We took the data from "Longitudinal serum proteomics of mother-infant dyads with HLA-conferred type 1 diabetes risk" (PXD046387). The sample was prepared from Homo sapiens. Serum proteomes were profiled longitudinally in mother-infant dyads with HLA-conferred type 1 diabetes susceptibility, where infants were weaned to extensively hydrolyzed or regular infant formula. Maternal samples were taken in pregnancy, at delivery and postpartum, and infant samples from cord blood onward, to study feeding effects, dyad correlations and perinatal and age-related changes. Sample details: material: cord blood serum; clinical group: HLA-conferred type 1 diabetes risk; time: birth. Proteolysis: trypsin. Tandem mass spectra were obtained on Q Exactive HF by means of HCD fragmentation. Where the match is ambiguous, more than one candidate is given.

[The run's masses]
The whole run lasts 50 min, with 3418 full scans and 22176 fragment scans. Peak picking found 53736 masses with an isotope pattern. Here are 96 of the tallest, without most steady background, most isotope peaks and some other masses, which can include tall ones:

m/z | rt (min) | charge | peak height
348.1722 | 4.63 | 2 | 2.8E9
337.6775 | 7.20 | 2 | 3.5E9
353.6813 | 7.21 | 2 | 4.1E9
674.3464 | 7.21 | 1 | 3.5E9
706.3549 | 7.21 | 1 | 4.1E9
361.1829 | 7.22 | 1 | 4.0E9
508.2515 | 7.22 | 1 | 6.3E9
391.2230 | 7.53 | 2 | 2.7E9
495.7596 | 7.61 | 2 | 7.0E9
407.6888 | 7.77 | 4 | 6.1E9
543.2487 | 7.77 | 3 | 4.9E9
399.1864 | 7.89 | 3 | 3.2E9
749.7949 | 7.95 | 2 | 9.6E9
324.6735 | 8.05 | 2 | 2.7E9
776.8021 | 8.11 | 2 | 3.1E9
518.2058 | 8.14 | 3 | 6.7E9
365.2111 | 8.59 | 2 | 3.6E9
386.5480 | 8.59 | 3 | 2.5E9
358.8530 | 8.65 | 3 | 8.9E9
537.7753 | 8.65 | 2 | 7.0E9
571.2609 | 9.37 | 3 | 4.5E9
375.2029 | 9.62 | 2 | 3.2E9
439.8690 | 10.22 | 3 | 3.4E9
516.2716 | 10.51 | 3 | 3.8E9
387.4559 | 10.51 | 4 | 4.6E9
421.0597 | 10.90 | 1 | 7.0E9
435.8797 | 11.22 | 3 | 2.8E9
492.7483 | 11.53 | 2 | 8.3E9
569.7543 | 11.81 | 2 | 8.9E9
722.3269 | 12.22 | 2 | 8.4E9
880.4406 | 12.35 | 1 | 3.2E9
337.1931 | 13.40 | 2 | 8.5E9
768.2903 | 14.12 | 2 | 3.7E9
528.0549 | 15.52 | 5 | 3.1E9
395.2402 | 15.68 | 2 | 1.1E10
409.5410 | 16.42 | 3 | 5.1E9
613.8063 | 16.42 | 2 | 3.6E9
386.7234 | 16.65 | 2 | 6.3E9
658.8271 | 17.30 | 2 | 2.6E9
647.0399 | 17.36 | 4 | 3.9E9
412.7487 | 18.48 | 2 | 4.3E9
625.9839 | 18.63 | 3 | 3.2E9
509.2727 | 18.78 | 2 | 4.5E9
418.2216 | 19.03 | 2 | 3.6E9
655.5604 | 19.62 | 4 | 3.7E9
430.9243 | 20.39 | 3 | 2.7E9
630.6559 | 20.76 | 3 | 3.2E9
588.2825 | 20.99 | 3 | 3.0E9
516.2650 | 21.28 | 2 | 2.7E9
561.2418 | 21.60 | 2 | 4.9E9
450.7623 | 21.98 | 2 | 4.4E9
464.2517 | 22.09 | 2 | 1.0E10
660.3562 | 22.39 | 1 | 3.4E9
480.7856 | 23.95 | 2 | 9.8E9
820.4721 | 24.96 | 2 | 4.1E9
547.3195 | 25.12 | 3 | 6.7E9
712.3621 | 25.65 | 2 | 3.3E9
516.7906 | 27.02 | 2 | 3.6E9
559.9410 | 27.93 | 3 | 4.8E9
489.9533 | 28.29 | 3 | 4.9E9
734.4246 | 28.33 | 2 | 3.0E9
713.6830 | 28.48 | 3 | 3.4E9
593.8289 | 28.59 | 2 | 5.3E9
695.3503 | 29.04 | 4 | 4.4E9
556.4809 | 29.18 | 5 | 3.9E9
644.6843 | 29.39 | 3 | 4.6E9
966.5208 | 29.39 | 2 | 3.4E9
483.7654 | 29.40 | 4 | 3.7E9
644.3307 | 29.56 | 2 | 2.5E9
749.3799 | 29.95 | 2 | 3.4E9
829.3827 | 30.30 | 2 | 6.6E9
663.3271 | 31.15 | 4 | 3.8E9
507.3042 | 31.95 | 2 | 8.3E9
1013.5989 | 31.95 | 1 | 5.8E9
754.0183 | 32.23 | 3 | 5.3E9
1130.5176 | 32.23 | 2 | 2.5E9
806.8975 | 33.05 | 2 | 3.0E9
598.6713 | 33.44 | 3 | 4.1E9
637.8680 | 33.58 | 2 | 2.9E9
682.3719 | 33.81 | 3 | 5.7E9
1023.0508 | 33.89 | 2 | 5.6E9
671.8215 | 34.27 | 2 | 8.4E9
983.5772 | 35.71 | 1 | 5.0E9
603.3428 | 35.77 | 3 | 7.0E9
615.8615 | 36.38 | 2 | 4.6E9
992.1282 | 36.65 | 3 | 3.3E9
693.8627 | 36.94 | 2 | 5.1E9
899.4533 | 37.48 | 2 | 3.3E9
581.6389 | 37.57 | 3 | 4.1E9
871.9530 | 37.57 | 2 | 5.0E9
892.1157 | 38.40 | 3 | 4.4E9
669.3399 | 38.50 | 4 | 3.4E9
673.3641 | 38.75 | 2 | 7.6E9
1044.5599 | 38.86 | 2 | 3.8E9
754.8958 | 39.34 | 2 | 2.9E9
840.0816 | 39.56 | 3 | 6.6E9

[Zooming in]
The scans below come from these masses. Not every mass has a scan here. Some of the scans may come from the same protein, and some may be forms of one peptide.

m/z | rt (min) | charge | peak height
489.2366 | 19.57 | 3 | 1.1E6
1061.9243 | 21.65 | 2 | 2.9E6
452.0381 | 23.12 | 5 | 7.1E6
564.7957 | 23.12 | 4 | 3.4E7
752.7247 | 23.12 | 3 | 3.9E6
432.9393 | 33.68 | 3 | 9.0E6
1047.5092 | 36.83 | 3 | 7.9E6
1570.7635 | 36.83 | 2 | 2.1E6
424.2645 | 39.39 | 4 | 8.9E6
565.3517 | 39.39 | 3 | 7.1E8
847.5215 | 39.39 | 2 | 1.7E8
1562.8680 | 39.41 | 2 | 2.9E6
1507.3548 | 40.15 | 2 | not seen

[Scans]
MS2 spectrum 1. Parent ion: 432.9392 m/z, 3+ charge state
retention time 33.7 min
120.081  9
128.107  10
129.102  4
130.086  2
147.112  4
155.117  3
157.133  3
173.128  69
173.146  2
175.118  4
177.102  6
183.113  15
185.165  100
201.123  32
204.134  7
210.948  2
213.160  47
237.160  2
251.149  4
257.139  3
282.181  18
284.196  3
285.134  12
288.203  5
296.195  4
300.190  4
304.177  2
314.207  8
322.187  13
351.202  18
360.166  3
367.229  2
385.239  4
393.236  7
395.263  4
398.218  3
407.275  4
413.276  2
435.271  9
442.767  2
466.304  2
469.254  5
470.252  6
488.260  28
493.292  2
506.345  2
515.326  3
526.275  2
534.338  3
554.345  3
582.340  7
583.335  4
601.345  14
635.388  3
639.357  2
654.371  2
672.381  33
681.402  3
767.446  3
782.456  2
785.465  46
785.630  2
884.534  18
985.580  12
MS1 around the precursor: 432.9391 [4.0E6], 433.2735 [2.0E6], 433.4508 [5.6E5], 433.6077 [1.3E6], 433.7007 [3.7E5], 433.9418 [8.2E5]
What it could be:
1. VLVTVLAIHFGK - 99%
Fragment ions: 120.081 [imm F] | 129.102 [y1-H2O] | 130.086 [y1-NH3] | 147.112 [y1] | 173.128 [internal VT-CO] | 183.113 [internal VT-H2O] | 185.165 [a2] | 201.123 [internal VT] | 204.134 [y2] | 213.160 [b2] | 251.149 [internal IH] | 257.139 [internal HF-CO] | 282.181 [internal VTV-H2O] | 284.196 [internal VLA] | 285.134 [internal HF] | 296.195 [internal LVT-H2O] | 300.190 [internal VTV] | 314.207 [internal LVT] | 322.187 [internal AIH] | 351.202 [y3] | 393.236 [y7²⁺] | 395.263 [b4-H2O] | 398.218 [internal IHF] | 413.276 [b4] | 435.271 [internal LAIH] | 442.767 [y8²⁺] | 469.254 [internal AIHF] | 470.252 [y4-H2O] | 488.260 [y4] | 493.292 [y9²⁺] | 601.345 [y5] | 672.381 [y6] | 785.465 [y7] | 884.534 [y8] | 985.580 [y9]

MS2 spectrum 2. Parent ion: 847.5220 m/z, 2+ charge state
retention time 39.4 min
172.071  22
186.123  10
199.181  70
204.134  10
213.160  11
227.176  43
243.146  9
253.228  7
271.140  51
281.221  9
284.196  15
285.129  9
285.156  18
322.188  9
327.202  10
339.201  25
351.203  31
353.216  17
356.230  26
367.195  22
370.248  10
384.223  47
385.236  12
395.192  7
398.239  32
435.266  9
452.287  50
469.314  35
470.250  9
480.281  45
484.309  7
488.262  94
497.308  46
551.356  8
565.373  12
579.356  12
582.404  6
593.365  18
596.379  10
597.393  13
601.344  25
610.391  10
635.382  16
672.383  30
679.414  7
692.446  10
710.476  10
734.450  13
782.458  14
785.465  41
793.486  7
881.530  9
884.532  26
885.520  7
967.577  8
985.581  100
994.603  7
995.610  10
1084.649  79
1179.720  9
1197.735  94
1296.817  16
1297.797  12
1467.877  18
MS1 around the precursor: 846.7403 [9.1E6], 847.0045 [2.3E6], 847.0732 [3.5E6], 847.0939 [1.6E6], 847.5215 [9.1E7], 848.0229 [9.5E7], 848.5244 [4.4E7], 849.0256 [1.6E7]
Compared with scan 1, this peptide measures about 397.23 Da heavier. Recurring here: scan 1's y2, y3, y4, y5, y6, y7, y8 and y9. Shifted by that mass: scan 1's b2 to 610.391 (b6 here).
What it could be:
1. LLGNVLVTVLAIHFGK - 99%
Fragment ions: 172.071 [internal GN] | 186.123 [y2-H2O] | 199.181 [a2] | 204.134 [y2] | 213.160 [internal VL] | 227.176 [b2] | 271.140 [internal GNV] | 284.196 [b3] | 285.156 [internal LGN] | 322.188 [internal AIH] | 327.202 [internal NVL] | 351.203 [y3] | 370.248 [a4] | 384.223 [internal LGNV] | 398.239 [b4] | 469.314 [a5] | 470.250 [y4-H2O] | 480.281 [b5-NH3] | 488.262 [y4] | 497.308 [b5] | 593.365 [b6-NH3] | 601.344 [y5] | 610.391 [b6] | 672.383 [y6] | 785.465 [y7] | 793.486 [b8-NH3] | 884.532 [y8] | 967.577 [y9-H2O] | 985.581 [y9] | 1084.649 [y10] | 1179.720 [y11-H2O] | 1197.735 [y11] | 1467.877 [y14]

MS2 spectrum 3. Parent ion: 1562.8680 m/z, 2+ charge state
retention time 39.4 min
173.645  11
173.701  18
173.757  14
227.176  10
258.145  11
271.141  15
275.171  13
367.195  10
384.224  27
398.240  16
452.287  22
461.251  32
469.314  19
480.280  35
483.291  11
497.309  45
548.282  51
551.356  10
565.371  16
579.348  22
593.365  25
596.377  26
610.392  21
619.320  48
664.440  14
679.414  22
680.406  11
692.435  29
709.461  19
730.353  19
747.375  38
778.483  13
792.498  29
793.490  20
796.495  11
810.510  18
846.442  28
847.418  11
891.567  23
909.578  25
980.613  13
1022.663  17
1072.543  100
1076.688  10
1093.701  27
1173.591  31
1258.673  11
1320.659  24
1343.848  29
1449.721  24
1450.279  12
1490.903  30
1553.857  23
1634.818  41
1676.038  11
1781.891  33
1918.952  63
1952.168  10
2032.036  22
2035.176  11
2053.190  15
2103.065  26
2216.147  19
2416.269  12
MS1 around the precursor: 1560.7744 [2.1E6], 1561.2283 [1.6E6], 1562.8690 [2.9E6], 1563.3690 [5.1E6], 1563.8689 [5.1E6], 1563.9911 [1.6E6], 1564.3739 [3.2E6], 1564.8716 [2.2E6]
Against scan 2, this peptide measures about 1430.69 Da heavier. The peaks in common include that scan's b2, b4, b5 and b6. Shifted by that mass: scan 2's y2 to 1634.818 (y14 here), y3 to 1781.891 (y15 here), y4 to 1918.952 (y16 here), y5 to 2032.036 (y17 here), y6 to 2103.065 (y18 here).
What it could be:
1. LLGNVLVTVLAIHFGKEFTPEVQASWQK - 99%
Fragment ions: 227.176 [b2] | 258.145 [y2-NH3] | 271.141 [internal GNV] | 275.171 [y2] | 384.224 [internal LGNV] | 398.240 [b4] | 461.251 [y3] | 469.314 [a5] | 480.280 [b5-NH3] | 497.309 [b5] | 548.282 [y4] | 593.365 [b6-NH3] | 610.392 [b6] | 619.320 [y5] | 692.435 [b7-NH3] | 709.461 [b7] | 730.353 [y6-NH3] | 747.375 [y6] | 792.498 [b8-H2O] | 793.490 [b8-NH3] | 810.510 [b8] | 846.442 [y7] | 891.567 [b9-H2O] | 909.578 [b9] | 1022.663 [b10] | 1072.543 [y9] | 1093.701 [b11] | 1173.591 [y10] | 1320.659 [y11] | 1343.848 [b13] | 1490.903 [b14] | 1553.857 [precursor-H2O²⁺] | 1634.818 [y14] | 1676.038 [b16] | 1781.891 [y15] | 1918.952 [y16] | 2032.036 [y17] | 2035.176 [b19-H2O] | 2053.190 [b19] | 2103.065 [y18] | 2216.147 [y19] | 2416.269 [y21]

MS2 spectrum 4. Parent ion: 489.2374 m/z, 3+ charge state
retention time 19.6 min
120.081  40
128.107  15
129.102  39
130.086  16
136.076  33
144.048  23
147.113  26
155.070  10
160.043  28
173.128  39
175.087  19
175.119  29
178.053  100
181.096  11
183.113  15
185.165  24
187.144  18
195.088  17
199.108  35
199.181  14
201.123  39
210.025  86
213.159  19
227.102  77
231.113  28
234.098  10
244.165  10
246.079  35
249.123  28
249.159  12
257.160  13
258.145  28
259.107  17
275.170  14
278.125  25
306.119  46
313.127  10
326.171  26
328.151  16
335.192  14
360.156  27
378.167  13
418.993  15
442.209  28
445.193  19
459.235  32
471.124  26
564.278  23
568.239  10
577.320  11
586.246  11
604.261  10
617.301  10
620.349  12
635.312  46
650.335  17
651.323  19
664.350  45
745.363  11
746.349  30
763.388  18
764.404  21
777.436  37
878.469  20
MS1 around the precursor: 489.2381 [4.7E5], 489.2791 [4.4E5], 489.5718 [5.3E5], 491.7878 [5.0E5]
What it could be:
1. EFTPEVQASW[Oxidation]QK - 75%
Fragment ions: 120.081 [imm F] | 129.102 [y1-H2O] | 130.086 [y1-NH3] | 147.113 [y1] | 249.123 [a2] | 257.160 [y2-H2O] | 258.145 [y2-NH3] | 259.107 [b2-H2O] | 275.170 [y2] | 326.171 [internal PEV] | 328.151 [internal TPE] | 360.156 [b3-H2O] | 378.167 [b3] | 459.235 [y3-H2O] | 564.278 [y4] | 586.246 [b5-H2O] | 604.261 [b5] | 617.301 [y5-H2O] | 635.312 [y5] | 745.363 [y6-H2O] | 746.349 [y6-NH3]

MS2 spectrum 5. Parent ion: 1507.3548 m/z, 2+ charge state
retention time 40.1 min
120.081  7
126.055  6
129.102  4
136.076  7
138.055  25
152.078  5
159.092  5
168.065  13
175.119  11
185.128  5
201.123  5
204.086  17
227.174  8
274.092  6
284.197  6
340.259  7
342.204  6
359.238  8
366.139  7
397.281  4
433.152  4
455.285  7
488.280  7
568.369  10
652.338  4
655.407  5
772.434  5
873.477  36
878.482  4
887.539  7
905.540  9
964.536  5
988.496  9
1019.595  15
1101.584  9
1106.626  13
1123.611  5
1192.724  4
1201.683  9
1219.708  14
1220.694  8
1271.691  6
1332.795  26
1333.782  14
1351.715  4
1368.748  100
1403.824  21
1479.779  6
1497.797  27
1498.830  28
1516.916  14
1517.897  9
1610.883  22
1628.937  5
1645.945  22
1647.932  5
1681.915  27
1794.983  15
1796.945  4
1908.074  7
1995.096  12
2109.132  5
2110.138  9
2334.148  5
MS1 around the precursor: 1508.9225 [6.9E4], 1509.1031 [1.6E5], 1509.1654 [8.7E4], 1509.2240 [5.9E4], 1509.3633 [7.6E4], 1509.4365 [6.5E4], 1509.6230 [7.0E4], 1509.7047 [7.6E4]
What it could be:
1. LLLLDLSHNSLLALEPGILDTANVEALR - 99%
Fragment ions: 175.119 [y1] | 185.128 [internal LA] | 201.123 [internal LS] | 227.174 [b2] | 284.197 [internal GIL] | 340.259 [b3] | 342.204 [internal LLD] | 359.238 [y3] | 455.285 [internal LLLD] | 488.280 [y4] | 568.369 [b5] | 772.434 [y7] | 873.477 [y8] | 887.539 [b8-H2O] | 905.540 [b8] | 988.496 [y9] | 1019.595 [b9] | 1101.584 [y10] | 1106.626 [b10] | 1123.611 [y21²⁺] | 1201.683 [b11-H2O] | 1219.708 [b11] | 1271.691 [y12] | 1332.795 [b12] | 1351.715 [y13-NH3] | 1368.748 [y13] | 1403.824 [b13] | 1479.779 [y14-H2O] | 1497.797 [y14] | 1498.830 [precursor-NH3²⁺] | 1516.916 [b14] | 1610.883 [y15] | 1628.937 [b15-NH3] | 1645.945 [b15] | 1681.915 [y16] | 1794.983 [y17] | 1908.074 [y18] | 1995.096 [y19] | 2109.132 [y20] | 2110.138 [y20 isotope]

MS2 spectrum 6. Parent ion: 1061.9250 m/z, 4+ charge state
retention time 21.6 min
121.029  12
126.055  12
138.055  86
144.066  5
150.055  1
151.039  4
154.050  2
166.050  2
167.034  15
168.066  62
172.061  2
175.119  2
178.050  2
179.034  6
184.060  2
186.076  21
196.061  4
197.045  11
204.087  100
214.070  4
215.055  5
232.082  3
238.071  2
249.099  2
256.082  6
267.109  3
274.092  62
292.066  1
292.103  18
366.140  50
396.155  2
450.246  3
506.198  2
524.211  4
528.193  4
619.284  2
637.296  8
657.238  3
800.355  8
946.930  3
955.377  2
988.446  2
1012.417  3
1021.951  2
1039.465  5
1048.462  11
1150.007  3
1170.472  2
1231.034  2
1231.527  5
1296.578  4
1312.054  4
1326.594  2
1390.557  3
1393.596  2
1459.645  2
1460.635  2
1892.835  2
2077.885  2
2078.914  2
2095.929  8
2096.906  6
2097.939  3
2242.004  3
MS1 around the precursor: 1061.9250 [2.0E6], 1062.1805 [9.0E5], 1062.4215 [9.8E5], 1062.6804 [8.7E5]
What it could be:
1. EHEGAIYPDN[Glycan:HexNAc4Hex5Fuc1NeuAc2]TTDFQR as its M+1 isotope - 90%
Fragment ions: 138.055 [ox HexNAc fragment] | 144.066 [ox HexNAc fragment] | 168.066 [ox HexNAc-2H2O] | 175.119 [y1] | 186.076 [ox HexNAc-H2O] | 204.087 [ox HexNAc] | 249.099 [b2-H2O] | 267.109 [b2] | 274.092 [ox NeuAc-H2O] | 292.103 [ox NeuAc] | 366.140 [ox HexHexNAc] | 396.155 [b3] | 450.246 [y3] | 506.198 [b5-H2O] | 524.211 [b5] | 528.193 [ox Hex2HexNAc] | 619.284 [b6-H2O] | 637.296 [b6] | 657.238 [ox HexHexNAcNeuAc] | 800.355 [b7] | 946.930 [Y0²⁺] | 1048.462 [Y1²⁺] | 1150.007 [Y2²⁺] | 1231.034 [Y3²⁺] | 1231.527 [Y3²⁺ isotope] | 1312.054 [Y4²⁺] | 1892.835 [Y0] | 2095.929 [Y1]

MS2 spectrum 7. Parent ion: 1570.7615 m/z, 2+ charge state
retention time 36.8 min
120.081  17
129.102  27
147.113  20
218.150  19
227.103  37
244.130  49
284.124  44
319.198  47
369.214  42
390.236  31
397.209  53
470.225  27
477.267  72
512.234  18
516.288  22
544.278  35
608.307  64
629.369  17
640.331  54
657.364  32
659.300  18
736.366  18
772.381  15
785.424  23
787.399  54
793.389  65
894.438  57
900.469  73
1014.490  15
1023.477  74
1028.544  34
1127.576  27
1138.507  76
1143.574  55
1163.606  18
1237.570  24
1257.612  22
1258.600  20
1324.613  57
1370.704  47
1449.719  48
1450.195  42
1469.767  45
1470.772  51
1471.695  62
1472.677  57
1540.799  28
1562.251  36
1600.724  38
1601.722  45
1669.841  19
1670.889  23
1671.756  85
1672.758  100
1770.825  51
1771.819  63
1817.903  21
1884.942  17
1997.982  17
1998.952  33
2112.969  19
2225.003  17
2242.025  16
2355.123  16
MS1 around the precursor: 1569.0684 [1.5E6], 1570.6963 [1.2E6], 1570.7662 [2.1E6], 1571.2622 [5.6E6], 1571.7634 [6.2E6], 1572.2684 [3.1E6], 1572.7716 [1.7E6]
What it could be:
1. KDPEGLFLQDNIVAEFSVDETGQMSATAK - 99%
Fragment ions: 120.081 [imm F] | 129.102 [y1-H2O] | 147.113 [y1] | 218.150 [y2] | 227.103 [b2-NH3] | 244.130 [b2] | 284.124 [internal PEG] | 319.198 [y3] | 390.236 [y4] | 397.209 [internal PEGL] | 470.225 [b4] | 477.267 [y5] | 544.278 [internal PEGLF] | 608.307 [y6] | 640.331 [b6] | 657.364 [internal PEGLFL] | 736.366 [y7] | 787.399 [b7] | 793.389 [y8] | 894.438 [y9] | 1023.477 [y10] | 1028.544 [b9] | 1138.507 [y11] | 1143.574 [b10] | 1237.570 [y12] | 1257.612 [b11] | 1258.600 [b23-NH3²⁺] | 1324.613 [y13] | 1370.704 [b12] | 1469.767 [b13] | 1470.772 [b13 isotope] | 1540.799 [b14] | 1562.251 [precursor-NH3²⁺] | 1600.724 [y15] | 1601.722 [y15 isotope] | 1669.841 [b15] | 1671.756 [y16] | 1672.758 [y16 isotope] | 1770.825 [y17] | 1771.819 [y17 isotope] | 2112.969 [y20]

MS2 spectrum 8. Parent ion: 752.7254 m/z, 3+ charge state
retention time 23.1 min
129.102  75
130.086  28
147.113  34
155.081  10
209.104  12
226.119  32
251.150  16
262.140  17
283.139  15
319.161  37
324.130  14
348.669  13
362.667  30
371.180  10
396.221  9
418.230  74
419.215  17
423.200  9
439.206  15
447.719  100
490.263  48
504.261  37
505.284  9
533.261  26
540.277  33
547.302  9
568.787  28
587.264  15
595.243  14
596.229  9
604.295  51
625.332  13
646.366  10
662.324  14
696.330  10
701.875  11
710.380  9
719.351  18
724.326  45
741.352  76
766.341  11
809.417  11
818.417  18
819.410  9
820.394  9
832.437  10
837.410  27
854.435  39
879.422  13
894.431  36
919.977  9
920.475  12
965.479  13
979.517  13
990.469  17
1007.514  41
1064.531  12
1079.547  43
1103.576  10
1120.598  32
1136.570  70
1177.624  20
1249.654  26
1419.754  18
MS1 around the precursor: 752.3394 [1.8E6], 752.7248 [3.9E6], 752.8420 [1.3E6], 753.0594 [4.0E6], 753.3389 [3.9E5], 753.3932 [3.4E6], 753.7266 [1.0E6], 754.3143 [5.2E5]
What it could be:
1. KAEEEHLGILGPQLHADVGDK - 99%
Fragment ions: 129.102 [y1-H2O] | 130.086 [y1-NH3] | 147.113 [y1] | 155.081 [internal GP] | 209.104 [internal HA] | 226.119 [internal PQ] | 251.150 [internal HL] | 262.140 [y2] | 283.139 [internal GPQ] | 319.161 [y3] | 324.130 [internal HAD] | 362.667 [b6²⁺] | 371.180 [y7²⁺] | 396.221 [internal LGPQ] | 418.230 [y4] | 423.200 [internal HADV] | 439.206 [b8-NH3²⁺] | 447.719 [b8²⁺] | 504.261 [b9²⁺] | 533.261 [y5] | 540.277 [y10²⁺] | 547.302 [internal PQLHA] | 568.787 [y11²⁺] | 587.264 [b5] | 604.295 [y6] | 625.332 [y12²⁺] | 662.324 [internal PQLHAD] | 696.330 [a6] | 701.875 [b13²⁺] | 710.380 [y14²⁺] | 724.326 [b6] | 741.352 [y7] | 809.417 [a7] | 837.410 [b7] | 854.435 [y8] | 894.431 [b8] | 919.977 [b17²⁺] | 920.475 [b17²⁺ isotope] | 979.517 [a9] | 1007.514 [b9] | 1064.531 [y20²⁺] | 1079.547 [y10] | 1103.576 [b10-NH3] | 1120.598 [b10] | 1136.570 [y11] | 1177.624 [b11] | 1249.654 [y12] | 1419.754 [y14]

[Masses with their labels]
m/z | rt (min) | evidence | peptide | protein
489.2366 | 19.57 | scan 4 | EFTPEVQASW[Oxidation]QK (uncertain) | HBG2 (or a close relative), if the peptide is right
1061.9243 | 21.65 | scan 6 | EHEGAIYPDN[Glycan:HexNAc4Hex5Fuc1NeuAc2]TTDFQR as its M+1 isotope | CP
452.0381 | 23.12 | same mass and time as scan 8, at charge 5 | KAEEEHLGILGPQLHADVGDK | CP
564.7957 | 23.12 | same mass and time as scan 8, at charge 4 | KAEEEHLGILGPQLHADVGDK | CP
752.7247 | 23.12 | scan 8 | KAEEEHLGILGPQLHADVGDK | CP
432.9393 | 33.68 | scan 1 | VLVTVLAIHFGK | HBG2 (or a close relative)
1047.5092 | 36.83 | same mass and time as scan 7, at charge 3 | KDPEGLFLQDNIVAEFSVDETGQMSATAK | RBP4
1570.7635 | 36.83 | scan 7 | KDPEGLFLQDNIVAEFSVDETGQMSATAK | RBP4
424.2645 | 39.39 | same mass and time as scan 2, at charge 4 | LLGNVLVTVLAIHFGK | HBG2 (or a close relative)
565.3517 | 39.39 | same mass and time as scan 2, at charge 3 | LLGNVLVTVLAIHFGK | HBG2 (or a close relative)
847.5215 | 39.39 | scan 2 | LLGNVLVTVLAIHFGK | HBG2 (or a close relative)
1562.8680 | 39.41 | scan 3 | LLGNVLVTVLAIHFGKEFTPEVQASWQK | HBG2 (or a close relative)
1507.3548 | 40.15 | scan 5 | LLLLDLSHNSLLALEPGILDTANVEALR | VASN

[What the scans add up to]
- Scans 1, 2 and 3: 3 peptides of Hemoglobin subunit gamma-2 (HBG2, P69892). These scans cover residues 106-133 of its 147 residues. Each could also come from a close relative. Scan 4 may belong here too.
- Scans 6 and 8: 2 peptides of Ceruloplasmin (CP, P00450). These scans cover residues 129-144 and 799-819 of its 1065 residues.